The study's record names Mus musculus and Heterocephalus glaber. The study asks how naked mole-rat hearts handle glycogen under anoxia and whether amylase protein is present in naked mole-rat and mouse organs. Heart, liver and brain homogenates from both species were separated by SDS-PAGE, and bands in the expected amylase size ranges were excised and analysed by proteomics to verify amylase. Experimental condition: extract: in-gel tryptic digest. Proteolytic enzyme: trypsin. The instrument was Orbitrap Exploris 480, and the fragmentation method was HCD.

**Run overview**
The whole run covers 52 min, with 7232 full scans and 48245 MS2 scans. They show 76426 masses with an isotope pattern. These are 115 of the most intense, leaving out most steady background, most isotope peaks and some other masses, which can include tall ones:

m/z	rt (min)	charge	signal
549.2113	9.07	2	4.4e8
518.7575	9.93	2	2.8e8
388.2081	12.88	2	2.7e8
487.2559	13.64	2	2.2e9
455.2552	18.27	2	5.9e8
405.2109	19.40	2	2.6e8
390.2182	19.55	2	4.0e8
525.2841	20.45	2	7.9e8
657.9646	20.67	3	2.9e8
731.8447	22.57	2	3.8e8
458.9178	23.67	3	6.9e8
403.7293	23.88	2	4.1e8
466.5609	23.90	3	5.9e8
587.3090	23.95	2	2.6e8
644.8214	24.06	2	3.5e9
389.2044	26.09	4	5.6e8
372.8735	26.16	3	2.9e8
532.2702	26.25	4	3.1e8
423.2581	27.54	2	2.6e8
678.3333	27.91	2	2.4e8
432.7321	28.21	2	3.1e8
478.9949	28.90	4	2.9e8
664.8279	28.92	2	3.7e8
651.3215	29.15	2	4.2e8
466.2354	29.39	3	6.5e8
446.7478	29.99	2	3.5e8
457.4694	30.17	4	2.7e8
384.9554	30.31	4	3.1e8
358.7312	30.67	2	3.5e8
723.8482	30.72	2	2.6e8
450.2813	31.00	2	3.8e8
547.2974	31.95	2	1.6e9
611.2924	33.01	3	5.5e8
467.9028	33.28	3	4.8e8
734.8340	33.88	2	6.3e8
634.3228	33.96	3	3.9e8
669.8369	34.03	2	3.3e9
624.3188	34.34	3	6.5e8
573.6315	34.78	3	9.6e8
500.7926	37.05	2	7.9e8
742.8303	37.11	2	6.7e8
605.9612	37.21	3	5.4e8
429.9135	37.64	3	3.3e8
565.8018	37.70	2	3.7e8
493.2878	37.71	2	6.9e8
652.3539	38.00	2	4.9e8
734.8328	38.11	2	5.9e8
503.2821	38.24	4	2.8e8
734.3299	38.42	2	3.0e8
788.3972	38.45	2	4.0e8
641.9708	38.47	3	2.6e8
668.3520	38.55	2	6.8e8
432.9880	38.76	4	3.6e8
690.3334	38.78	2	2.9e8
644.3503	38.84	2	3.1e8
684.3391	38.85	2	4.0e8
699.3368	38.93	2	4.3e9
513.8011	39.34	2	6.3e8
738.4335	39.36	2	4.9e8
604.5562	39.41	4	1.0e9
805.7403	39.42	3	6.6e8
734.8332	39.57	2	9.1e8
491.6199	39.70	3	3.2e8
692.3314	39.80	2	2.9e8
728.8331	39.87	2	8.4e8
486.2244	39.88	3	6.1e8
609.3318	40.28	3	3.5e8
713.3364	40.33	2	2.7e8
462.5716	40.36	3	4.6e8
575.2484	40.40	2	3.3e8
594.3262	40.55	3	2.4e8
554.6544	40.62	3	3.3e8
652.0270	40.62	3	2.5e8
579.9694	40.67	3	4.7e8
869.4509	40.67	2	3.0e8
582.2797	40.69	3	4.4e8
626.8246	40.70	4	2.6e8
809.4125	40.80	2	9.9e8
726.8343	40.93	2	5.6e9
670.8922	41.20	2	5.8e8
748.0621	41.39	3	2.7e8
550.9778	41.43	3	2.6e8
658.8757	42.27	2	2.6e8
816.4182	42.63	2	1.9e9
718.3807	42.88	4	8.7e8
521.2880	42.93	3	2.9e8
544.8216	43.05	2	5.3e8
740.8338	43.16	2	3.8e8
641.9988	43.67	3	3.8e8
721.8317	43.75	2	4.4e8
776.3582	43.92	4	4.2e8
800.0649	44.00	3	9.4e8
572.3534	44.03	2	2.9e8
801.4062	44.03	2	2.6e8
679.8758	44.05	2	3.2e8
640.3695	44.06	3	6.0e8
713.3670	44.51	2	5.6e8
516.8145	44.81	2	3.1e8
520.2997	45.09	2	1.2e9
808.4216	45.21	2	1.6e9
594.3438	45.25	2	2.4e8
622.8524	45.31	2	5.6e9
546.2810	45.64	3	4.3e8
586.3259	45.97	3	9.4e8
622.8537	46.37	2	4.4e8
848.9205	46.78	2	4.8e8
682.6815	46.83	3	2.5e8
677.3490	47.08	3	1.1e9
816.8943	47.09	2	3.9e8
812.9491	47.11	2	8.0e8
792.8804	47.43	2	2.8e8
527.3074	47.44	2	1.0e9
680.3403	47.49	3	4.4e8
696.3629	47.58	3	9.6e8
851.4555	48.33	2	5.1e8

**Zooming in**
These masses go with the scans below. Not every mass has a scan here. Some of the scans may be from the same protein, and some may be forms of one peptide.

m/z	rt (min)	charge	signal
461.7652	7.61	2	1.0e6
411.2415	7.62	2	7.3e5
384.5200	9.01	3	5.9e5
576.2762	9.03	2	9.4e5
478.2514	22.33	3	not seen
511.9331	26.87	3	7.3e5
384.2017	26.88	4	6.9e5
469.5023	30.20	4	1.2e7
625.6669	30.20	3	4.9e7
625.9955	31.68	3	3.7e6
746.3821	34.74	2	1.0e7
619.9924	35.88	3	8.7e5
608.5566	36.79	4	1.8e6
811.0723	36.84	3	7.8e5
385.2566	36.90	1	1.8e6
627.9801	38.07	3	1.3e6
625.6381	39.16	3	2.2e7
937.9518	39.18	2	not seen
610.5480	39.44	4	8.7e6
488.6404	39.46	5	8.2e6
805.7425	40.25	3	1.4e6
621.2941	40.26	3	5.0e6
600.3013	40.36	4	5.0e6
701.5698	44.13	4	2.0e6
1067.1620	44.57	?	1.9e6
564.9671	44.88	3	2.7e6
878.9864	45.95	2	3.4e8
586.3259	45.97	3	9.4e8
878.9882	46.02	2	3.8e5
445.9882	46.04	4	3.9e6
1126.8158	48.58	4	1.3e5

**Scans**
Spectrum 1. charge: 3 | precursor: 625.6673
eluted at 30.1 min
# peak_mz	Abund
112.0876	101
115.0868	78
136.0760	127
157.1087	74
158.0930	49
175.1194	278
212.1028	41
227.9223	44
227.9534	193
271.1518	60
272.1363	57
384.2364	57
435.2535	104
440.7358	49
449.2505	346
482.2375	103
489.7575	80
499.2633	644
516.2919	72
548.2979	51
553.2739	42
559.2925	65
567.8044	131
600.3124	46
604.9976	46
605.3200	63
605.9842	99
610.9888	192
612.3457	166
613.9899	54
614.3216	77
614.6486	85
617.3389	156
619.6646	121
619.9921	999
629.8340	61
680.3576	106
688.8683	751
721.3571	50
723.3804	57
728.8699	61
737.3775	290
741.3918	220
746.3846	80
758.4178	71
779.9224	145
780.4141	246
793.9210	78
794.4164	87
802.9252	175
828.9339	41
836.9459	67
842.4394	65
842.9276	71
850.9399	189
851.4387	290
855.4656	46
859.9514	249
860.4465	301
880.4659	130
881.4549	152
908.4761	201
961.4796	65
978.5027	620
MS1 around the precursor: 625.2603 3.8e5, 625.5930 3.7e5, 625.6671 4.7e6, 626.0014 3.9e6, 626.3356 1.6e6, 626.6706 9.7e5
Match: RNLDIERPTYTNLNR (prob. 0.99)
Source protein: Tubulin alpha-1A chain (Tuba1a, P68369, Mus musculus) (or a close relative)
Identified fragments: 175.1194 y1, 516.2919 y4, 617.3389 y5, 881.4549 y7, 978.5027 y8, 489.7575 y8^2, 567.8044 y9^2, 688.8683 y11^2, 746.3846 y12^2, 802.9252 y13^2, 859.9514 y14^2, 271.1518 b2, 384.2364 b3, 499.2633 b4, 612.3457 b5, 741.3918 b6, 449.2505 b7^2, 548.2979 b9^2, 629.8340 b10^2, 680.3576 b11^2, 737.3775 b12^2, 793.9210 b13^2, 850.9399 b14^2, 157.1087 y1-H2O, 158.0930 y1-NH3, 272.1363 y2-NH3, 600.3124 y5-NH3, 961.4796 y8-NH3, 559.2925 y9-NH3^2, 794.4164 y13-NH3^2, 851.4387 y14-NH3^2, 482.2375 b4-NH3, 723.3804 b6-H2O, 880.4659 b7-NH3, 440.7358 b7-NH3^2, 728.8699 b12-NH3^2, 619.6646 precursor-H2O^3, 619.9921 precursor-NH3^3, 112.0876 imm. R-NH3, 136.0760 imm. Y, 860.4465 y14^2 isotope

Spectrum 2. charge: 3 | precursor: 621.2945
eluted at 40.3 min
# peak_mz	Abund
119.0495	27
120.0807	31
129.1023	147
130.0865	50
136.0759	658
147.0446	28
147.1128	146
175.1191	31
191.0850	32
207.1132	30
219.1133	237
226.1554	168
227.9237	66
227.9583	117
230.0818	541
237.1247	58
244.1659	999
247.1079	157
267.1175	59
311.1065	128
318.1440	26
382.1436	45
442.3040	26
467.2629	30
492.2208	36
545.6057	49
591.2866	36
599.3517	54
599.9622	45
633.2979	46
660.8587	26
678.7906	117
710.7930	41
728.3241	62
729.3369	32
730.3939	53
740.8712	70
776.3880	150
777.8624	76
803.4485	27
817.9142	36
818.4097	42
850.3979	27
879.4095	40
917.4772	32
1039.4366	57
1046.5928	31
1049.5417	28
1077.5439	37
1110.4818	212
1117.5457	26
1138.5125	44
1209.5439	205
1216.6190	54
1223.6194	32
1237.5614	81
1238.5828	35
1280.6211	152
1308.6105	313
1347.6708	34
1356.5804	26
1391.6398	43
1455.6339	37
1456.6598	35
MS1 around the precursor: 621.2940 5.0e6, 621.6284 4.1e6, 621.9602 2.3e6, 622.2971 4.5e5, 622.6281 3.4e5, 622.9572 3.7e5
Match: not identified

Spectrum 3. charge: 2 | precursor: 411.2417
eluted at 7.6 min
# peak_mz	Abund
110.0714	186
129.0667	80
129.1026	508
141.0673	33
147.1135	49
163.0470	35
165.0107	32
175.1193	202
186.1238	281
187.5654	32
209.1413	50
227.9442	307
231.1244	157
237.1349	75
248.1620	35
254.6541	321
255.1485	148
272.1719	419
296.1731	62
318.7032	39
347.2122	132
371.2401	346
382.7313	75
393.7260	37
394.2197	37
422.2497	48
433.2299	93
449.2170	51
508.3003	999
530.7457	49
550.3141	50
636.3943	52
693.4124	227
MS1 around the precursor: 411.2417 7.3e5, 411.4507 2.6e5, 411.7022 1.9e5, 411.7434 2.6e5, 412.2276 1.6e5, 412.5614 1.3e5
Match: GAGKHVPR (prob. 0.99)
Source protein: Tubulin alpha-1A chain (Tuba1a, P68369, Mus musculus) (or a close relative)
Identified fragments: 175.1193 y1, 272.1719 y2, 371.2401 y3, 508.3003 y4, 254.6541 y4^2, 636.3943 y5, 318.7032 y5^2, 693.4124 y6, 347.2122 y6^2, 382.7313 y7^2, 129.0667 b2, 550.3141 b6, 255.1485 y2-NH3, 296.1731 b4-H2O, 433.2299 b5-H2O, 186.1238 internal GK, 209.1413 internal HV-CO, 237.1349 internal HV, 394.2197 internal AGKH, 422.2497 internal GKHV, 110.0714 imm. H

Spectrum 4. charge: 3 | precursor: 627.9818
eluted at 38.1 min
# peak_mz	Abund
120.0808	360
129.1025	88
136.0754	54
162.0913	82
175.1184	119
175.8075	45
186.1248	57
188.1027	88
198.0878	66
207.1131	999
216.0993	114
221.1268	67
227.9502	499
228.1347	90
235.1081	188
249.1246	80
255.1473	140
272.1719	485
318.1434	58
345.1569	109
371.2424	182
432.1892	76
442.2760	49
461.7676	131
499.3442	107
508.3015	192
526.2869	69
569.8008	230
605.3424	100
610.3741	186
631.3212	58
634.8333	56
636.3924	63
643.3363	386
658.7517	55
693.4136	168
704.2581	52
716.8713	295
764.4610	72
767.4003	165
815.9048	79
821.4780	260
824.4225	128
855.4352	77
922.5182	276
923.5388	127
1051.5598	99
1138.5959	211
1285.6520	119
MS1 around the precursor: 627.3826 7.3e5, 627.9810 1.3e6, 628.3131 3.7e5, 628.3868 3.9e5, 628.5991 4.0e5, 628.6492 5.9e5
Relative to scan 3, this peptide measures about 1060.45 Da heavier. Recurring here: scan 3's y1, y2, y3, y4, y5 and y6.
Match: SFNTFFSETGAGKHVPR (prob. 0.99)
Source protein: Tubulin alpha-1A chain (Tuba1a, P68369, Mus musculus) (or a close relative)
Identified fragments: 175.1184 y1, 272.1719 y2, 371.2424 y3, 186.1248 y3^2, 508.3015 y4, 636.3924 y5, 693.4136 y6, 764.4610 y7, 821.4780 y8, 922.5182 y9, 461.7676 y9^2, 1051.5598 y10, 526.2869 y10^2, 1138.5959 y11, 569.8008 y11^2, 1285.6520 y12, 643.3363 y12^2, 716.8713 y13^2, 767.4003 y14^2, 824.4225 y15^2, 235.1081 b2, 255.1473 y2-NH3, 634.8333 y12-NH3^2, 815.9048 y15-NH3^2, 432.1892 b4-H2O, 207.1131 a2, 188.1027 internal NT-CO, 198.0878 internal NT-H2O, 216.0993 internal NT, 221.1268 internal TF-CO, 249.1246 internal TF, 120.0808 imm. F

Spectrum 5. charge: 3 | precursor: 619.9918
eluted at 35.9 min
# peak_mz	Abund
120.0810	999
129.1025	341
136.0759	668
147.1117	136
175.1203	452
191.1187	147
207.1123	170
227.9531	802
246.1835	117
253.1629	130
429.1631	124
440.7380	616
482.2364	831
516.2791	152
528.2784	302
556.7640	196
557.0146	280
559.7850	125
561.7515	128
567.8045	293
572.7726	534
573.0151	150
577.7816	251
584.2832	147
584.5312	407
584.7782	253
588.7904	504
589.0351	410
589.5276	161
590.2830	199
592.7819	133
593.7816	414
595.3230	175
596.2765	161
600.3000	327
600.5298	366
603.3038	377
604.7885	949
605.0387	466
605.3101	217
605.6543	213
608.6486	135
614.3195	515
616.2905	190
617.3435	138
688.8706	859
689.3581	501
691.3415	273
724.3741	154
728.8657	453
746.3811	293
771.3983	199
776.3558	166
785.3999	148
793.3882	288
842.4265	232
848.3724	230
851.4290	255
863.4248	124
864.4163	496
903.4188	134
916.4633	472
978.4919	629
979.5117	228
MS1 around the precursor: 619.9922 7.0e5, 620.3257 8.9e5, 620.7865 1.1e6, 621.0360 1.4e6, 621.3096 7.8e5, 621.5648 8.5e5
Compared with scan 1, the neutral mass is about 17.03 Da lighter. Recurring here: scan 1's y1, y4, y5, y8, y9^2, y11^2 and y12^2. Moved by the same mass, divided by the ion's charge: scan 1's b4 to 482.2364, b5 to 595.3230, b6 to 724.3741, b7^2 to 440.7380, b12^2 to 728.8657.
Match: RN(-nh3)LDIERPTYTNLNR (prob. 0.70)
Source protein: Tubulin alpha-1A chain (Tuba1a, P68369, Mus musculus) (or a close relative), if the peptide is right
Identified fragments: 175.1203 y1, 516.2791 y4, 617.3435 y5, 978.4919 y8, 567.8045 y9^2, 688.8706 y11^2, 746.3811 y12^2, 851.4290 y14^2, 482.2364 b4, 595.3230 b5, 724.3741 b6, 440.7380 b7^2, 728.8657 b12^2, 785.3999 b13^2, 842.4265 b14^2, 600.3000 y5-NH3, 864.4163 y7-NH3, 863.4248 b7-NH3, 614.3195 precursor-NH3^3, 136.0759 imm. Y

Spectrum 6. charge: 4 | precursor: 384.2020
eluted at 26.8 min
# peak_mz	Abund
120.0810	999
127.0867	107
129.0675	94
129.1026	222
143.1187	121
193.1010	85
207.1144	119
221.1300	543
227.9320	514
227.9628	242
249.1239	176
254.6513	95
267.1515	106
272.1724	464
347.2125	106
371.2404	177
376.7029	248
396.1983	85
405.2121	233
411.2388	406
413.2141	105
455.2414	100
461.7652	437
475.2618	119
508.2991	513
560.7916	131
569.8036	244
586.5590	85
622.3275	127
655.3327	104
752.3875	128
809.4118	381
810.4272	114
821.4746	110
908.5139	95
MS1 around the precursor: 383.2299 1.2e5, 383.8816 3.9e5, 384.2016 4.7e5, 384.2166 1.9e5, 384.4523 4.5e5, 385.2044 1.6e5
Compared with scan 4, this peptide measures about 348.14 Da lighter. Recurring here: scan 4's y2, y3, y4, y8, y9^2 and y11^2.
Match: TFFSETGAGKHVPR (prob. 0.99)
Source protein: Tubulin alpha-1A chain (Tuba1a, P68369, Mus musculus) (or a close relative)
Identified fragments: 272.1724 y2, 371.2404 y3, 508.2991 y4, 254.6513 y4^2, 347.2125 y6^2, 821.4746 y8, 411.2388 y8^2, 461.7652 y9^2, 569.8036 y11^2, 249.1239 b2, 560.7916 y11-H2O^2, 221.1300 a2, 129.0675 internal GA, 120.0810 imm. F

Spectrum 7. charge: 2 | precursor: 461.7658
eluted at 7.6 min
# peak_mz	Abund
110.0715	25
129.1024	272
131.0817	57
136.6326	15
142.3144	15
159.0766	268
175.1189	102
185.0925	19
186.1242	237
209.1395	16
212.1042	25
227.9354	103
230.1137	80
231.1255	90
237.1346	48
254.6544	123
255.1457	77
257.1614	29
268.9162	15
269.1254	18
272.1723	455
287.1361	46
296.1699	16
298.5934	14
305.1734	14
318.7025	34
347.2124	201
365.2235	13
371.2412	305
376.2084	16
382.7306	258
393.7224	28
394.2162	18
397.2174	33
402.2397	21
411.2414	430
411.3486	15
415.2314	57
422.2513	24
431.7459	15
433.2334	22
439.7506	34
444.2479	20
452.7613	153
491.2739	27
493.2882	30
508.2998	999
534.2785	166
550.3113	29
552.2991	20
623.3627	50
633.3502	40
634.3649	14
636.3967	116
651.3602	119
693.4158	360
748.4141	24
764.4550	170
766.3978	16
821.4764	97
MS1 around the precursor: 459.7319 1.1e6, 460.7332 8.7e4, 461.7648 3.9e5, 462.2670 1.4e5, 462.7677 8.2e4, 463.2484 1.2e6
Relative to scan 3, this peptide measures about 101.05 Da heavier. The two peak together, so the shorter may have broken off the longer in the ion source. Shared peaks include scan 3's y3, y4, y4^2, y5, y5^2, y6, y6^2 and y7^2. Shifted by that mass: that scan's b2 to 230.1137 (b3 here), b6 to 651.3602 (b7 here).
Match: TGAGKHVPR (prob. 0.99)
Source protein: Tubulin alpha-1A chain (Tuba1a, P68369, Mus musculus) (or a close relative)
Identified fragments: 175.1189 y1, 272.1723 y2, 371.2412 y3, 508.2998 y4, 254.6544 y4^2, 636.3967 y5, 318.7025 y5^2, 693.4158 y6, 347.2124 y6^2, 764.4550 y7, 382.7306 y7^2, 821.4764 y8, 411.2414 y8^2, 159.0766 b2, 230.1137 b3, 287.1361 b4, 415.2314 b5, 651.3602 b7, 748.4141 b8, 255.1457 y2-NH3, 491.2739 y4-NH3, 212.1042 b3-H2O, 269.1254 b4-H2O, 397.2174 b5-H2O, 534.2785 b6-H2O, 633.3502 b7-H2O, 131.0817 a2, 623.3627 a7, 452.7613 precursor-H2O^2, 186.1242 internal GK, 209.1395 internal HV-CO, 237.1346 internal HV, 257.1614 internal AGK, 422.2513 internal GKHV, 110.0715 imm. H

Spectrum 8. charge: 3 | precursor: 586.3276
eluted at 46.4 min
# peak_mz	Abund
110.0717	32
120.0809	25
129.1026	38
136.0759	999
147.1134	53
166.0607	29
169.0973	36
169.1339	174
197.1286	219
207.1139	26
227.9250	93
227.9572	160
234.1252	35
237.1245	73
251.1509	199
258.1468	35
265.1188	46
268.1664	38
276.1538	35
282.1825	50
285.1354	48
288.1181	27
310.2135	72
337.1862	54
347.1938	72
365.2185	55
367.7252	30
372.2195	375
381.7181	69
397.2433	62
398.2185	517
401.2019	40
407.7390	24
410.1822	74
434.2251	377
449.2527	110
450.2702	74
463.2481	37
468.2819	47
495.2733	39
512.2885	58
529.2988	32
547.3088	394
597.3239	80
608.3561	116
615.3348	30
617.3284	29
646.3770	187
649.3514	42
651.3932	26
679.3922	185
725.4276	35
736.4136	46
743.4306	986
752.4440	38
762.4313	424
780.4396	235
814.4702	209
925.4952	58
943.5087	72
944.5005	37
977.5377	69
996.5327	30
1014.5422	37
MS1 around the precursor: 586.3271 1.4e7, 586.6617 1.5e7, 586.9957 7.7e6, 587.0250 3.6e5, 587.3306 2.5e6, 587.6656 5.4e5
Match: IHFPLATYAPVISAEK (prob. 0.99)
Source protein: Tubulin alpha-1A chain (Tuba1a, P68369, Mus musculus) (or a close relative)
Identified fragments: 147.1134 y1, 276.1538 y2, 347.1938 y3, 434.2251 y4, 547.3088 y5, 646.3770 y6, 743.4306 y7, 372.2195 y7^2, 814.4702 y8, 407.7390 y8^2, 977.5377 y9, 251.1509 b2, 398.2185 b3, 495.2733 b4, 608.3561 b5, 679.3922 b6, 780.4396 b7, 943.5087 b8, 1014.5422 b9, 129.1026 y1-H2O, 258.1468 y2-H2O, 529.2988 y5-H2O, 725.4276 y7-H2O, 762.4313 b7-H2O, 381.7181 b7-H2O^2, 925.4952 b8-H2O, 463.2481 b8-H2O^2, 996.5327 b9-H2O, 752.4440 a7, 169.0973 internal AP, 169.1339 internal PV-CO, 197.1286 internal PV, 237.1245 internal TY-CO, 265.1188 internal TY, 268.1664 internal APV, 282.1825 internal PLA, 285.1354 internal HF, 288.1181 internal SAE, 310.2135 internal PVI, 397.2433 internal PVIS, 401.2019 internal ISAE, 468.2819 internal PVISA, 597.3239 internal PVISAE, 617.3284 internal PLATYA, 110.0717 imm. H, 120.0809 imm. F, 136.0759 imm. Y

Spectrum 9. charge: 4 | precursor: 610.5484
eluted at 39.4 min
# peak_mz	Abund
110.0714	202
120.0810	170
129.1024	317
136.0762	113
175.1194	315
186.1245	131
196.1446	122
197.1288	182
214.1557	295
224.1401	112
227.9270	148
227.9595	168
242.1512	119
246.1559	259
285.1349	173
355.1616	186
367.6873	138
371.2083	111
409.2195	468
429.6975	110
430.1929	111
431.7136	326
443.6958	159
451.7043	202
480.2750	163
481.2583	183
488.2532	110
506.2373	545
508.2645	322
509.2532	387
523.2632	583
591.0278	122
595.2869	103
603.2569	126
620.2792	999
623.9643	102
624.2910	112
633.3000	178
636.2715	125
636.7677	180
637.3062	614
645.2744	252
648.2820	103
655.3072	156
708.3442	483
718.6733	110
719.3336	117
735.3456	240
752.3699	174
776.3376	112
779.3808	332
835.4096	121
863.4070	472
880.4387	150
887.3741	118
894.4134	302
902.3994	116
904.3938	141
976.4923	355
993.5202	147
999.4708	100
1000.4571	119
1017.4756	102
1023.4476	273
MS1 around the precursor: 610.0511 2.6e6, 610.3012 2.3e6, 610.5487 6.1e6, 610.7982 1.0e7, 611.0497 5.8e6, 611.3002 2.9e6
Match: QLFHPEQLITGKEDAANNYAR and an aluminium ion in place of three protons (+23.958 Da), position not fixed by the fragments (prob. 0.90)
Source protein: Tubulin alpha-1A chain (Tuba1a, P68369, Mus musculus) (or a close relative)
Identified fragments: 175.1194 y1, 246.1559 y2, 409.2195 y3, 523.2632 y4, 637.3062 y5, 708.3442 y6, 779.3808 y7, 894.4134 y8, 1023.4476 y9, 655.3072 y12^2, 242.1512 b2, 776.3376 b6, 904.3938 b7, 1017.4756 b8, 506.2373 y4-NH3, 620.2792 y5-NH3, 224.1401 b2-H2O, 371.2083 b3-H2O, 508.2645 b4-H2O, 509.2532 b4-NH3, 887.3741 b7-NH3, 443.6958 b7-H2O^2, 999.4708 b8-H2O, 1000.4571 b8-NH3, 214.1557 a2, 186.1245 internal GK, 285.1349 internal FH, 430.1929 internal GKED, 110.0714 imm. H, 120.0810 imm. F, 136.0762 imm. Y

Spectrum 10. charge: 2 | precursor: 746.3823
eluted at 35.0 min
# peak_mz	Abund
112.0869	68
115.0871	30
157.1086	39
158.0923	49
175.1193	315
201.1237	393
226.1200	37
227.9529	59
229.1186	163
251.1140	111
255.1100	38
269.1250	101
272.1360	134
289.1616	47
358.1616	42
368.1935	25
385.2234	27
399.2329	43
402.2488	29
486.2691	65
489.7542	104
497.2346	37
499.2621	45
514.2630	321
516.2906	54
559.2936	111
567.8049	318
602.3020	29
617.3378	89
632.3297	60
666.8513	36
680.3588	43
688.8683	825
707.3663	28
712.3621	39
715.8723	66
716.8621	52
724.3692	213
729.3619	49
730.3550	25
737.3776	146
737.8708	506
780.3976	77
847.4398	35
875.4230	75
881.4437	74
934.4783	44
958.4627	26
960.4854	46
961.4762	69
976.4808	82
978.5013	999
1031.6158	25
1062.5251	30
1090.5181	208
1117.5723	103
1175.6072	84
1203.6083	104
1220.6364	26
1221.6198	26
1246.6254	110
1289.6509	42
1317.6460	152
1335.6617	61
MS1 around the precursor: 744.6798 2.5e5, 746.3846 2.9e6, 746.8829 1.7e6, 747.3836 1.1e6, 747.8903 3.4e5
Relative to scan 1, the neutral mass is about 383.23 Da lighter. Recurring here: that scan's y1, y4, y5, y7, y8, y8^2, y9^2 and y11^2. Moved by the same mass, divided by the ion's charge: that scan's b5 to 229.1186 (b2 here), b6 to 358.1616 (b3 here), b13^2 to 602.3020 (b10^2 here).
Match: DIERPTYTNLNR (prob. 0.99)
Source protein: Tubulin alpha-1A chain (Tuba1a, P68369, Mus musculus) (or a close relative)
Identified fragments: 175.1193 y1, 289.1616 y2, 402.2488 y3, 516.2906 y4, 617.3378 y5, 780.3976 y6, 881.4437 y7, 978.5013 y8, 489.7542 y8^2, 567.8049 y9^2, 632.3297 y10^2, 688.8683 y11^2, 229.1186 b2, 358.1616 b3, 514.2630 b4, 712.3621 b6, 875.4230 b7, 976.4808 b8, 1090.5181 b9, 1203.6083 b10, 602.3020 b10^2, 1317.6460 b11, 157.1086 y1-H2O, 158.0923 y1-NH3, 272.1360 y2-NH3, 385.2234 y3-NH3, 499.2621 y4-NH3, 960.4854 y8-H2O, 961.4762 y8-NH3, 1117.5723 y9-NH3, 559.2936 y9-NH3^2, 1246.6254 y10-NH3, 680.3588 y11-NH3^2, 497.2346 b4-NH3, 958.4627 b8-H2O, 201.1237 a2, 486.2691 a4, 1062.5251 a9, 1175.6072 a10, 1289.6509 a11, 737.3776 precursor-H2O^2, 737.8708 precursor-NH3^2, 399.2329 internal IER, 112.0869 imm. R-NH3

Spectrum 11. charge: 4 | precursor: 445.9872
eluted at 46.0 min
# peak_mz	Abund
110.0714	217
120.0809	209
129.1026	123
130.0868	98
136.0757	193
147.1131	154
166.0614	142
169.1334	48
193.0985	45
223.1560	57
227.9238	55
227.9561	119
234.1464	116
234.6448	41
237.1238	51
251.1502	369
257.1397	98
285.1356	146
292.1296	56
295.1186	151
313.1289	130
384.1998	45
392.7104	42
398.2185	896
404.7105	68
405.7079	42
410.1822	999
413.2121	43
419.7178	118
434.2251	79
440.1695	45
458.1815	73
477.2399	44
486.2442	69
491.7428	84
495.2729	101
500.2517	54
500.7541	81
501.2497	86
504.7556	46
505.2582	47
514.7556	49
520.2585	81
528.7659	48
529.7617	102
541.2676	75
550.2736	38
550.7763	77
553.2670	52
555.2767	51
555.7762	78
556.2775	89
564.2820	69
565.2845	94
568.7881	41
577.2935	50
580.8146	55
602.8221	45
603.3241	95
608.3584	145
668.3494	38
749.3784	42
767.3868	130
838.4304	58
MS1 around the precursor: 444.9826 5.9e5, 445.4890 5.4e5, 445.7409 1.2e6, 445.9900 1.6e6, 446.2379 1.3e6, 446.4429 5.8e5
Against scan 8, this peptide measures about 23.96 Da heavier. Recurring here: that scan's b2, b3, b4, b5 and y1. Moved by the same mass, divided by the ion's charge: that scan's y4 to 458.1815, y7 to 767.3868, y7^2 to 384.1998, y8 to 838.4304, y8^2 to 419.7178.
Match: IHFPLATYAPVISAEK with an aluminium ion in place of three protons (+23.958 Da); the site is not settled (prob. 0.90)
Source protein: Tubulin alpha-1A chain (Tuba1a, P68369, Mus musculus) (or a close relative)
Identified fragments: 147.1131 y1, 458.1815 y4, 767.3868 y7, 384.1998 y7^2, 838.4304 y8, 419.7178 y8^2, 501.2497 y9^2, 251.1502 b2, 398.2185 b3, 495.2729 b4, 608.3584 b5, 129.1026 y1-H2O, 130.0868 y1-NH3, 440.1695 y4-H2O, 553.2670 y5-H2O, 749.3784 y7-H2O, 223.1560 a2, 257.1397 internal HF-CO, 285.1356 internal HF, 110.0714 imm. H, 120.0809 imm. F, 136.0757 imm. Y

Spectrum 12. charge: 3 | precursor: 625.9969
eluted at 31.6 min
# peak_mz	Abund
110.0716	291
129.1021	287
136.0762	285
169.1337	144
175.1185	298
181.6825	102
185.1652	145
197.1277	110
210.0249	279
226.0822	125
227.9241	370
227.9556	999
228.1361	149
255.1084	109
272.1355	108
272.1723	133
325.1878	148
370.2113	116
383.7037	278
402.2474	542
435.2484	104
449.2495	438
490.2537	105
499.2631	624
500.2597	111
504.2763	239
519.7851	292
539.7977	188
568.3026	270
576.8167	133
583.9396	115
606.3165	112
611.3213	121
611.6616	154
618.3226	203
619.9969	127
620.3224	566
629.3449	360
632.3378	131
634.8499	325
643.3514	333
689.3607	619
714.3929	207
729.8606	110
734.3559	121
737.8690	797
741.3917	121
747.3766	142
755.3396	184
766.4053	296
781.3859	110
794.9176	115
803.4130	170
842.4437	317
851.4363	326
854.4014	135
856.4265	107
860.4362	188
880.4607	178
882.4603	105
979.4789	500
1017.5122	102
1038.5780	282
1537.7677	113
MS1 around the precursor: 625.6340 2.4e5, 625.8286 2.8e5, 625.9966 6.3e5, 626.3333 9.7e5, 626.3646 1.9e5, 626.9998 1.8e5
Relative to scan 1, the neutral mass is about 0.99 Da heavier. The peaks in common include scan 1's b4, b6, b7^2 and y1. Shifted by that mass, divided by the ion's charge: that scan's b12^2 to 737.8690, b14^2 to 851.4363, y5 to 618.3226, y8 to 979.4789, y9^2 to 568.3026.
Match: RNLDIERPTYTN(deam)LNR (prob. 0.99)
Source protein: Tubulin alpha-1A chain (Tuba1a, P68369, Mus musculus) (or a close relative)
Identified fragments: 175.1185 y1, 402.2474 y3, 618.3226 y5, 781.3859 y6, 979.4789 y8, 568.3026 y9^2, 689.3607 y11^2, 803.4130 y13^2, 860.4362 y14^2, 499.2631 b4, 741.3917 b6, 449.2495 b7^2, 737.8690 b12^2, 851.4363 b14^2, 272.1355 y2-NH3, 880.4607 b7-NH3, 619.9969 precursor-H2O^3, 620.3224 precursor-NH3^3, 228.1361 internal NL, 136.0762 imm. Y

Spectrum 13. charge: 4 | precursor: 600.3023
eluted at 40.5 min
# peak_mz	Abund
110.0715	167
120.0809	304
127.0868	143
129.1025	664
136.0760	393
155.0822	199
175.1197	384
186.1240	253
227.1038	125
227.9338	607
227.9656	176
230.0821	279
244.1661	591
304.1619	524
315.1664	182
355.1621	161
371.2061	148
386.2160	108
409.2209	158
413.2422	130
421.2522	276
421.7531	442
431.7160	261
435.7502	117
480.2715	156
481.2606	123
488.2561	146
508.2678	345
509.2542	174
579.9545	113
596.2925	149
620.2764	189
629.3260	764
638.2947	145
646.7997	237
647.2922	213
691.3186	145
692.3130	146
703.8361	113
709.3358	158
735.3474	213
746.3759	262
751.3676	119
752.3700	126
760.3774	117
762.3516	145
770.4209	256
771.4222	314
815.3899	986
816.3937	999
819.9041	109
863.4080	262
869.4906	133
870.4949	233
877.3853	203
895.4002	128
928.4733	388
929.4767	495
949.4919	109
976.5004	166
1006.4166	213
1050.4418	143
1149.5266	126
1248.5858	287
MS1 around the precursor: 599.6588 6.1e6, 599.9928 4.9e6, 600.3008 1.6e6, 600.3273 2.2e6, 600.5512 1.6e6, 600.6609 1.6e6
Match: QLFHPEQLITGKEDAANN(-nh3)YAR (prob. 0.20) / QLFHPEQLITGKEDAAN(-nh3)NYAR (prob. 0.20)
Localization is not certain.
Source protein: Tubulin alpha-1A chain (Tuba1a, P68369, Mus musculus) (or a close relative), if the peptide is right
Identified fragments, taking the likeliest candidate: 175.1197 y1, 409.2209 y3, 620.2764 y5, 691.3186 y6, 762.3516 y7, 877.3853 y8, 1006.4166 y9, 646.7997 y12^2, 752.3700 b6, 638.2947 y12-NH3^2, 751.3676 y14-NH3^2, 815.3899 y15-NH3^2, 371.2061 b3-H2O, 508.2678 b4-H2O, 509.2542 b4-NH3, 735.3474 b6-NH3, 863.4080 b7-NH3, 431.7160 b7-H2O^2, 976.5004 b8-NH3, 488.2561 b8-H2O^2, 315.1664 internal GKE, 355.1621 internal PEQ, 110.0715 imm. H, 120.0809 imm. F, 136.0760 imm. Y

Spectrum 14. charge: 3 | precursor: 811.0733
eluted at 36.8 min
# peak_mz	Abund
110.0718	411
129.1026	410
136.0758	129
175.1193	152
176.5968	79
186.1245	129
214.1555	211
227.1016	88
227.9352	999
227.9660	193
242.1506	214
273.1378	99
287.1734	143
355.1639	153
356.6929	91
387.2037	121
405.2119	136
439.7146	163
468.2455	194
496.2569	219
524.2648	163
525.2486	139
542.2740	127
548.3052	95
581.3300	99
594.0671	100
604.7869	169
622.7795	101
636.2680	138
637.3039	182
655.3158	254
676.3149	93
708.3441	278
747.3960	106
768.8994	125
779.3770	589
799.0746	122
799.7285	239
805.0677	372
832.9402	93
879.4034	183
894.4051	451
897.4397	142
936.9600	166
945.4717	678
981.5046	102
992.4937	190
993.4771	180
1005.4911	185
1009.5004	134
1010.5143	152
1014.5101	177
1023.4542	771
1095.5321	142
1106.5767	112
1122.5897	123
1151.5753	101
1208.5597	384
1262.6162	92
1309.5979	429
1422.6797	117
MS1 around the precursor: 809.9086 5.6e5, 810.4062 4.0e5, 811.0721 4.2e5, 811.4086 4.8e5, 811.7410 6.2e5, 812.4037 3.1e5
Against scan 9, the neutral mass is about 7.97 Da lighter. Recurring here: that scan's b2, y1, y5, y6, y7, y8, y9 and y12^2. Shifted by that mass: that scan's b8 to 1009.5004.
Match: QLFH(ox)PEQLITGKEDAANNYAR (prob. 0.65)
Source protein: Tubulin alpha-1A chain (Tuba1a, P68369, Mus musculus) (or a close relative), if the peptide is right
Identified fragments: 175.1193 y1, 637.3039 y5, 708.3441 y6, 779.3770 y7, 894.4051 y8, 1023.4542 y9, 1208.5597 y11, 604.7869 y11^2, 1309.5979 y12, 655.3158 y12^2, 1422.6797 y13, 945.4717 y17^2, 1095.5321 y19^2, 242.1506 b2, 542.2740 b4, 1009.5004 b8, 1122.5897 b9, 936.9600 y17-NH3^2, 524.2648 b4-H2O, 525.2486 b4-NH3, 879.4034 b7-NH3, 439.7146 b7-H2O^2, 992.4937 b8-NH3, 496.2569 b8-H2O^2, 214.1555 a2, 805.0677 precursor-H2O^3, 186.1245 internal GK, 227.1016 internal PE, 287.1734 internal TGK, 355.1639 internal PEQ, 468.2455 internal PEQL, 581.3300 internal PEQLI, 110.0718 imm. H, 136.0758 imm. Y

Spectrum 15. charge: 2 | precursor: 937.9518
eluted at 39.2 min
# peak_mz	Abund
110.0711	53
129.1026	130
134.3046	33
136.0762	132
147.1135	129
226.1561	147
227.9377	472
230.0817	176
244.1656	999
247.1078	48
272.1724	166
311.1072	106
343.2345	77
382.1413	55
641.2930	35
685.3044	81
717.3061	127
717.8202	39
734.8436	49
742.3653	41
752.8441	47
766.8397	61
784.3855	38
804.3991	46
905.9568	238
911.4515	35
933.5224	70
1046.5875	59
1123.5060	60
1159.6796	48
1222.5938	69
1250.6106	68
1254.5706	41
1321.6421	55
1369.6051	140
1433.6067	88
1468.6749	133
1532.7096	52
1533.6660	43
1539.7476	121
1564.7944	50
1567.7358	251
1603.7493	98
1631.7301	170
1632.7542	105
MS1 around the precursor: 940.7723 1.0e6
Match: YM(ox)AC(pam)C(cam)LLYRGDVVPK (prob. 0.90)
Source protein: Tubulin alpha-1A chain (Tuba1a, P68369, Mus musculus) (or a close relative)
Identified fragments: 147.1135 y1, 244.1656 y2, 343.2345 y3, 933.5224 y8, 1046.5875 y9, 1159.6796 y10, 1564.7944 y13, 311.1072 b2, 382.1413 b3, 1433.6067 b11, 717.3061 b11^2, 766.8397 b12^2, 1631.7301 b13, 129.1026 y1-H2O, 226.1561 y2-H2O, 247.1078 b2-CH4SO, 1254.5706 b10-CH4SO, 1369.6051 b11-CH4SO, 1468.6749 b12-CH4SO, 1567.7358 b13-CH4SO, 1603.7493 a13, 905.9568 precursor-CH4SO^2, 136.0762 imm. Y

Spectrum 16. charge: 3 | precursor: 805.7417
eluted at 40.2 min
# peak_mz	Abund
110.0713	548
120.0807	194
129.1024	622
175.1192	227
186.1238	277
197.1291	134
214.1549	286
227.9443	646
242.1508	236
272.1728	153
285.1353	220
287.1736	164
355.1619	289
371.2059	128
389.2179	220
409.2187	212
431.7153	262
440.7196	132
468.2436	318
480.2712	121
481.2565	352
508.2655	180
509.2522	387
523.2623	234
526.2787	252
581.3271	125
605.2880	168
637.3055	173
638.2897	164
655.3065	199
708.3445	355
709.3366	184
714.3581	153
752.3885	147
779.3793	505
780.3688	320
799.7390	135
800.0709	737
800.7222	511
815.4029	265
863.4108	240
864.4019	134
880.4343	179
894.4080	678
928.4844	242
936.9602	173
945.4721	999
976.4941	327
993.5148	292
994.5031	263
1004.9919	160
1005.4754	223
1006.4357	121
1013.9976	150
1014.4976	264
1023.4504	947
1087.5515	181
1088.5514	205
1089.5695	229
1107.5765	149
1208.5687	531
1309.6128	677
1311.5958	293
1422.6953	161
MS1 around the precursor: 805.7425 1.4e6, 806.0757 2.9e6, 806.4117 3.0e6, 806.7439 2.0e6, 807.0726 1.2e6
Against scan 9, this peptide measures about 23.96 Da lighter. The peaks in common include that scan's y3, y4, y5, y6, y7, y8, y9 and y12^2. Moved by the same mass: that scan's b7 to 880.4343, b8 to 993.5148.
Match: QLFHPEQLITGKEDAANNYAR (prob. 0.99)
Source protein: Tubulin alpha-1A chain (Tuba1a, P68369, Mus musculus) (or a close relative)
Identified fragments: 175.1192 y1, 409.2187 y3, 523.2623 y4, 637.3055 y5, 708.3445 y6, 779.3793 y7, 894.4080 y8, 1023.4504 y9, 1208.5687 y11, 1309.6128 y12, 655.3065 y12^2, 1422.6953 y13, 945.4721 y17^2, 1013.9976 y18^2, 242.1508 b2, 389.2179 b3, 526.2787 b4, 880.4343 b7, 440.7196 b7^2, 993.5148 b8, 1006.4357 y9-NH3, 936.9602 y17-NH3^2, 1004.9919 y18-H2O^2, 371.2059 b3-H2O, 508.2655 b4-H2O, 509.2522 b4-NH3, 863.4108 b7-NH3, 431.7153 b7-H2O^2, 976.4941 b8-NH3, 1089.5695 b9-NH3, 214.1549 a2, 799.7390 precursor-H2O^3, 800.0709 precursor-NH3^3, 186.1238 internal GK, 285.1353 internal FH, 287.1736 internal TGK, 355.1619 internal PEQ, 468.2436 internal PEQL, 581.3271 internal PEQLI, 110.0713 imm. H, 120.0807 imm. F, 1014.4976 y18^2 isotope

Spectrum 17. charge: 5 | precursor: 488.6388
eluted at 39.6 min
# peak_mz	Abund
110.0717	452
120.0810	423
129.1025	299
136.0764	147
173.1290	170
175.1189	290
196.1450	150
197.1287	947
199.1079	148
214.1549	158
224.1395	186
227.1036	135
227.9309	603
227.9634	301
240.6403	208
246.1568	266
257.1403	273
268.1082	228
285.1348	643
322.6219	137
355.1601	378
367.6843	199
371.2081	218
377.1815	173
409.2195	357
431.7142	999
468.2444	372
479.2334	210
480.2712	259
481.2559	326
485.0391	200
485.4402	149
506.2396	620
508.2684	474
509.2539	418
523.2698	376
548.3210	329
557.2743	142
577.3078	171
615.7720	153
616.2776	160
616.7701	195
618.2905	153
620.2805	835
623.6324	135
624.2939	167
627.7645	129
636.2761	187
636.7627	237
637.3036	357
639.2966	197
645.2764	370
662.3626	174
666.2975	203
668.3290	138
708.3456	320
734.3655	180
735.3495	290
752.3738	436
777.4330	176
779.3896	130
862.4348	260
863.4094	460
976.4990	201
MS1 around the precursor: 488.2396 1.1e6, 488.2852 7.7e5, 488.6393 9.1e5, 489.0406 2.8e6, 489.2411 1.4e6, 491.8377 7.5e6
Match: QLFHPEQLITGKEDAANNYAR, carrying an aluminium ion in place of three protons (+23.958 Da) at an undetermined site (prob. 0.40)
Source protein: Tubulin alpha-1A chain (Tuba1a, P68369, Mus musculus) (or a close relative), if the peptide is right
Identified fragments: 175.1189 y1, 246.1568 y2, 409.2195 y3, 523.2698 y4, 637.3036 y5, 708.3456 y6, 779.3896 y7, 616.7701 y11^2, 752.3738 b6, 506.2396 y4-NH3, 620.2805 y5-NH3, 224.1395 b2-H2O, 371.2081 b3-H2O, 508.2684 b4-H2O, 509.2539 b4-NH3, 734.3655 b6-H2O, 735.3495 b6-NH3, 367.6843 b6-H2O^2, 862.4348 b7-H2O, 863.4094 b7-NH3, 431.7142 b7-H2O^2, 976.4990 b8-NH3, 214.1549 a2, 485.0391 precursor-H2O^5, 199.1079 internal PE-CO, 227.1036 internal PE, 257.1403 internal FH-CO, 285.1348 internal FH, 355.1601 internal PEQ, 468.2444 internal PEQL, 110.0717 imm. H, 120.0810 imm. F, 136.0764 imm. Y

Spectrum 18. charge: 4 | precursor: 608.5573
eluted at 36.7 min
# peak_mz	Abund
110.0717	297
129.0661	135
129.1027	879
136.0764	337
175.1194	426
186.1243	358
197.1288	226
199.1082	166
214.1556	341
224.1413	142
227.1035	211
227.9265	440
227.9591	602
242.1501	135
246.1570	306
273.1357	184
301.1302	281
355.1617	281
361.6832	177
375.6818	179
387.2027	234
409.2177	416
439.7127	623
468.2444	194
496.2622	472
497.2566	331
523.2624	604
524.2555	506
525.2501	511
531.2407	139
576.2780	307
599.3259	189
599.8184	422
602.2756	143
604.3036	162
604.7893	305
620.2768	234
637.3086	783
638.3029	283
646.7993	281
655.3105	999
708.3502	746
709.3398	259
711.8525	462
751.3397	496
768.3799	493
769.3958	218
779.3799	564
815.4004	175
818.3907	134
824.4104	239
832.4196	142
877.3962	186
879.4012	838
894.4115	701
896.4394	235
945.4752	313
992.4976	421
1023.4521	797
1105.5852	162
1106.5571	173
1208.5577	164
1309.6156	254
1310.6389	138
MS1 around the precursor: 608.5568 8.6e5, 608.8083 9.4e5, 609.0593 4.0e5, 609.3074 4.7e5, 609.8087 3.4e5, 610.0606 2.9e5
Relative to scan 16, this peptide measures about 16.00 Da heavier. Recurring here: scan 16's y6, y7, y8, y9, y11, y12, y12^2 and y17^2. Moved by the same mass: scan 16's b7 to 896.4394.
Match: QLFH(ox)PEQLITGKEDAANNYAR (prob. 0.65)
Source protein: Tubulin alpha-1A chain (Tuba1a, P68369, Mus musculus) (or a close relative), if the peptide is right
Identified fragments: 175.1194 y1, 246.1570 y2, 409.2177 y3, 523.2624 y4, 637.3086 y5, 708.3502 y6, 779.3799 y7, 894.4115 y8, 1023.4521 y9, 576.2780 y10^2, 1208.5577 y11, 604.7893 y11^2, 1309.6156 y12, 655.3105 y12^2, 711.8525 y13^2, 832.4196 y15^2, 945.4752 y17^2, 242.1501 b2, 768.3799 b6, 896.4394 b7, 769.3958 b13^2, 620.2768 y5-NH3, 646.7993 y12-NH3^2, 224.1413 b2-H2O, 524.2555 b4-H2O, 525.2501 b4-NH3, 751.3397 b6-NH3, 375.6818 b6-H2O^2, 879.4012 b7-NH3, 439.7127 b7-H2O^2, 992.4976 b8-NH3, 496.2622 b8-H2O^2, 1105.5852 b9-NH3, 214.1556 a2, 604.3036 precursor-NH3^4, 186.1243 internal GK, 199.1082 internal PE-CO, 227.1035 internal PE, 273.1357 internal FH(ox)-CO, 301.1302 internal FH(ox), 355.1617 internal PEQ, 468.2444 internal PEQL, 110.0717 imm. H, 136.0764 imm. Y

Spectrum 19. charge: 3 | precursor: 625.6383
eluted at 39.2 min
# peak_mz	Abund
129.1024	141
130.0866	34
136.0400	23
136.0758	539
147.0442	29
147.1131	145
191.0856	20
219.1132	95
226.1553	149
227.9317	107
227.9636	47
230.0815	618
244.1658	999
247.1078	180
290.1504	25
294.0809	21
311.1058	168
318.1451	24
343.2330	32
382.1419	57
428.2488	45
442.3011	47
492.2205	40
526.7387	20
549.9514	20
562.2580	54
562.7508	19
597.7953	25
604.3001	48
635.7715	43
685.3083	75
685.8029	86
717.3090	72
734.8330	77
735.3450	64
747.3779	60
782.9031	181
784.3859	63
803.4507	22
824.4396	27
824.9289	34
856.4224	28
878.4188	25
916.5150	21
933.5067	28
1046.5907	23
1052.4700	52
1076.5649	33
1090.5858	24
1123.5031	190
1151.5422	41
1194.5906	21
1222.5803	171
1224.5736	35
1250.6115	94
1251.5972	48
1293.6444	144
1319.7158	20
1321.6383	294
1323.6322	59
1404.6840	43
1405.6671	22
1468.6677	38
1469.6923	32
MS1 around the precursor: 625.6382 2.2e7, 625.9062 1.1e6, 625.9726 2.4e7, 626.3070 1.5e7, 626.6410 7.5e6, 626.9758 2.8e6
Same neutral mass as scan 15, in a different charge state and at about the same time. Recurring here: that scan's b2, b3, b11^2, y1, y2, y3, y8 and y9.
Match: YM(ox)AC(pam)C(cam)LLYRGDVVPK (prob. 0.90)
Source protein: Tubulin alpha-1A chain (Tuba1a, P68369, Mus musculus) (or a close relative)
Identified fragments: 147.1131 y1, 244.1658 y2, 343.2330 y3, 442.3011 y4, 933.5067 y8, 1046.5907 y9, 1319.7158 y11, 747.3779 y12^2, 782.9031 y13^2, 856.4224 y14^2, 311.1058 b2, 382.1419 b3, 717.3090 b11^2, 129.1024 y1-H2O, 130.0866 y1-NH3, 226.1553 y2-H2O, 247.1078 b2-CH4SO, 318.1451 b3-CH4SO, 1468.6677 b12-CH4SO, 604.3001 precursor-CH4SO^3, 492.2205 internal YRGD, 136.0758 imm. Y

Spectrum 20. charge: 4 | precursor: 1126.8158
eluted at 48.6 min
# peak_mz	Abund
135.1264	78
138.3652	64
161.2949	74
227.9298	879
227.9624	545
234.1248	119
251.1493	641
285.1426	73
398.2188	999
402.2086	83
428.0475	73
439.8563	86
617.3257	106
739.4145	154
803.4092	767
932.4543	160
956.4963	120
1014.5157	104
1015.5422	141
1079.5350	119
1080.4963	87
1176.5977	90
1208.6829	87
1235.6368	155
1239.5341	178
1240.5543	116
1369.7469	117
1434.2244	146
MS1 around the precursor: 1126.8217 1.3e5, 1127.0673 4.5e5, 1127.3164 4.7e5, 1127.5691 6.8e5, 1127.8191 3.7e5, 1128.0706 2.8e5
Match: IHFPLATYAPVISAEKAYHEQLSVAEITNAC(cam)FEPANQM(ox)VK (prob. 0.60)
Source protein: Tubulin alpha-1A chain (Tuba1a, P68369, Mus musculus) (or a close relative), if the peptide is right
Identified fragments: 803.4092 y7, 402.2086 y7^2, 932.4543 y8, 1079.5350 y9, 1239.5341 y10, 251.1493 b2, 398.2188 b3, 739.4145 y7-CH4SO, 617.3257 internal PLATYA

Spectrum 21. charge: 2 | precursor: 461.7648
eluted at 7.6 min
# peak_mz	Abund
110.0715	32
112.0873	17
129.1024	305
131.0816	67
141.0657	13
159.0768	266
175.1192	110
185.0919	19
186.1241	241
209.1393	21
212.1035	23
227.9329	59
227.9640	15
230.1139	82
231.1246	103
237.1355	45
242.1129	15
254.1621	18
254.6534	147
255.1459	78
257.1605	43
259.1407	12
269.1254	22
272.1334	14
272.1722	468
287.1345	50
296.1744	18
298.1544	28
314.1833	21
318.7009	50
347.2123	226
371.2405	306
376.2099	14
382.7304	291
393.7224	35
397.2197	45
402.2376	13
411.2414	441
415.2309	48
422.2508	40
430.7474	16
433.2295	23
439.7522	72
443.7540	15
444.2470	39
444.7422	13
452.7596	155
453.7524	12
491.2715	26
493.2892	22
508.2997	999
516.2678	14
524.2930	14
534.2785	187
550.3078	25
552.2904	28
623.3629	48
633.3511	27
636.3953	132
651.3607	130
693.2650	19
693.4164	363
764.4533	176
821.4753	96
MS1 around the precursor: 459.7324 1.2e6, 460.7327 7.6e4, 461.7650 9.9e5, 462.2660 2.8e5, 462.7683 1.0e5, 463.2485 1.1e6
Same precursor as scan 7 and at about the same time. Shared peaks include scan 7's y5, y5^2, y6, y6^2, y7, y7^2, y8 and y8^2.
Match: TGAGKHVPR (prob. 0.99)
Source protein: Tubulin alpha-1A chain (Tuba1a, P68369, Mus musculus) (or a close relative)
Identified fragments: 175.1192 y1, 272.1722 y2, 371.2405 y3, 508.2997 y4, 254.6534 y4^2, 636.3953 y5, 318.7009 y5^2, 693.4164 y6, 347.2123 y6^2, 764.4533 y7, 382.7304 y7^2, 821.4753 y8, 411.2414 y8^2, 159.0768 b2, 230.1139 b3, 287.1345 b4, 415.2309 b5, 552.2904 b6, 651.3607 b7, 254.1621 y2-H2O, 255.1459 y2-NH3, 491.2715 y4-NH3, 141.0657 b2-H2O, 212.1035 b3-H2O, 269.1254 b4-H2O, 397.2197 b5-H2O, 534.2785 b6-H2O, 633.3511 b7-H2O, 131.0816 a2, 259.1407 a4, 524.2930 a6, 623.3629 a7, 452.7596 precursor-H2O^2, 186.1241 internal GK, 209.1393 internal HV-CO, 237.1355 internal HV, 257.1605 internal AGK, 314.1833 internal GAGK, 422.2508 internal GKHV, 110.0715 imm. H, 112.0873 imm. R-NH3

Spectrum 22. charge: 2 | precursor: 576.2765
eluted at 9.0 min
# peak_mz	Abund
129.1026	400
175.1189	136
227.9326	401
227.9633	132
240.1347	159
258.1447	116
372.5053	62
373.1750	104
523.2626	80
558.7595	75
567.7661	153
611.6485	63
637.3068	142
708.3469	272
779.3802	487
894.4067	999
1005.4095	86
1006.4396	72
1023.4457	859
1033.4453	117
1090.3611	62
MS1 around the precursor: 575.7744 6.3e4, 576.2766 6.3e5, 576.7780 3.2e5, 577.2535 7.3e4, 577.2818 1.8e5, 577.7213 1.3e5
Against scan 16, this peptide measures about 1263.66 Da lighter. The peaks in common include scan 16's y1, y4, y5, y6, y7, y8 and y9.
Match: KEDAANNYAR (prob. 0.99)
Source protein: Tubulin alpha-1A chain (Tuba1a, P68369, Mus musculus) (or a close relative)
Identified fragments: 175.1189 y1, 523.2626 y4, 637.3068 y5, 708.3469 y6, 779.3802 y7, 894.4067 y8, 1023.4457 y9, 258.1447 b2, 373.1750 b3, 240.1347 b2-H2O, 567.7661 precursor-NH3^2

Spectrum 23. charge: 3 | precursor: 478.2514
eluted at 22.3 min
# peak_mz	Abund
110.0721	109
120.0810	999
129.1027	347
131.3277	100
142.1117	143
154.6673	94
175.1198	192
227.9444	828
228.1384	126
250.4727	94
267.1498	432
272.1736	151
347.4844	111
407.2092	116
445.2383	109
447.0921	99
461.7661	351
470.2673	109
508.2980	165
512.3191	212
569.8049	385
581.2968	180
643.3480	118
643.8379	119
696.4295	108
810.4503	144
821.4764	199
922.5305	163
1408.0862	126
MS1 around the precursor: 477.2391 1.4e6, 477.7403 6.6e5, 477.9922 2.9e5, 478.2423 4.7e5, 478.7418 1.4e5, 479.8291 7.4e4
Relative to scan 6, the neutral mass is about 101.05 Da lighter. Recurring here: that scan's y2, y4, y8, y9^2 and y11^2.
Match: FFSETGAGKHVPR (prob. 0.99)
Source protein: Tubulin alpha-1A chain (Tuba1a, P68369, Mus musculus) (or a close relative)
Identified fragments: 175.1198 y1, 272.1736 y2, 508.2980 y4, 821.4764 y8, 922.5305 y9, 461.7661 y9^2, 569.8049 y11^2, 643.3480 y12^2, 581.2968 b11^2, 267.1498 a2, 110.0721 imm. H, 120.0810 imm. F

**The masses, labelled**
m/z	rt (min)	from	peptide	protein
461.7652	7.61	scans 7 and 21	TGAGKHVPR	Tuba1a (or a close relative)
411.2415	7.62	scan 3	GAGKHVPR	Tuba1a (or a close relative)
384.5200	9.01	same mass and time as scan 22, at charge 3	KEDAANNYAR	Tuba1a (or a close relative)
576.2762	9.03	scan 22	KEDAANNYAR	Tuba1a (or a close relative)
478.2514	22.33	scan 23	FFSETGAGKHVPR	Tuba1a (or a close relative)
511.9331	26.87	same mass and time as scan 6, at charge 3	TFFSETGAGKHVPR	Tuba1a (or a close relative)
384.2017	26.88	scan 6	TFFSETGAGKHVPR	Tuba1a (or a close relative)
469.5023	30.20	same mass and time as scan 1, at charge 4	RNLDIERPTYTNLNR	Tuba1a (or a close relative)
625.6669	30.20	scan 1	RNLDIERPTYTNLNR	Tuba1a (or a close relative)
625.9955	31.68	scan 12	RNLDIERPTYTN(deam)LNR	Tuba1a (or a close relative)
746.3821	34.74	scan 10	DIERPTYTNLNR	Tuba1a (or a close relative)
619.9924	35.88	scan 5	RN(-nh3)LDIERPTYTNLNR (uncertain)	Tuba1a (or a close relative), if the peptide is right
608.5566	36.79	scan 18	QLFH(ox)PEQLITGKEDAANNYAR (uncertain)	Tuba1a (or a close relative), if the peptide is right
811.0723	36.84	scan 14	QLFH(ox)PEQLITGKEDAANNYAR (uncertain)	Tuba1a (or a close relative), if the peptide is right
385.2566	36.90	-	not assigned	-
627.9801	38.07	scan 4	SFNTFFSETGAGKHVPR	Tuba1a (or a close relative)
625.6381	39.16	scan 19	YM(ox)AC(pam)C(cam)LLYRGDVVPK	Tuba1a (or a close relative)
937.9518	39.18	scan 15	YM(ox)AC(pam)C(cam)LLYRGDVVPK	Tuba1a (or a close relative)
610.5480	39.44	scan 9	QLFHPEQLITGKEDAANNYAR with an aluminium ion in place of three protons (+23.958 Da) (unlocalised)	Tuba1a (or a close relative)
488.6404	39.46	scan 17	QLFHPEQLITGKEDAANNYAR with an aluminium ion in place of three protons (+23.958 Da) (unlocalised) (only a guess)	Tuba1a (or a close relative), if the peptide is right
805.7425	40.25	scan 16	QLFHPEQLITGKEDAANNYAR	Tuba1a (or a close relative)
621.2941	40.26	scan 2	not assigned	-
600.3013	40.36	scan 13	QLFHPEQLITGKEDAANN(-nh3)YAR (only a guess)	Tuba1a (or a close relative), if the peptide is right
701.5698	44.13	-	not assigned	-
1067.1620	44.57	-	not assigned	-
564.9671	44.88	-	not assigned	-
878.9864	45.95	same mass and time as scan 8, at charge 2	IHFPLATYAPVISAEK	Tuba1a (or a close relative)
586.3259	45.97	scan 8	IHFPLATYAPVISAEK	Tuba1a (or a close relative)
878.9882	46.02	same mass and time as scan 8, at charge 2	IHFPLATYAPVISAEK	Tuba1a (or a close relative)
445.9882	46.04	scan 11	IHFPLATYAPVISAEK plus an aluminium ion in place of three protons (+23.958 Da), site not determined	Tuba1a (or a close relative)
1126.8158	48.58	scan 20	IHFPLATYAPVISAEKAYHEQLSVAEITNAC(cam)FEPANQM(ox)VK (uncertain)	Tuba1a (or a close relative), if the peptide is right

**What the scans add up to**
- Scans 1, 3, 4, 6, 7, 8, 9, 10, 11, 12, 15, 16, 19, 21, 22 and 23: 11 peptides of Tubulin alpha-1A chain (Tuba1a, P68369, Mus musculus). These scans cover residues 48-64, 85-105, 215-229, 265-280 and 312-326 of its 451 residues. Each could also come from a close relative. Scans 5, 13, 14, 17, 18 and 20 may belong here too.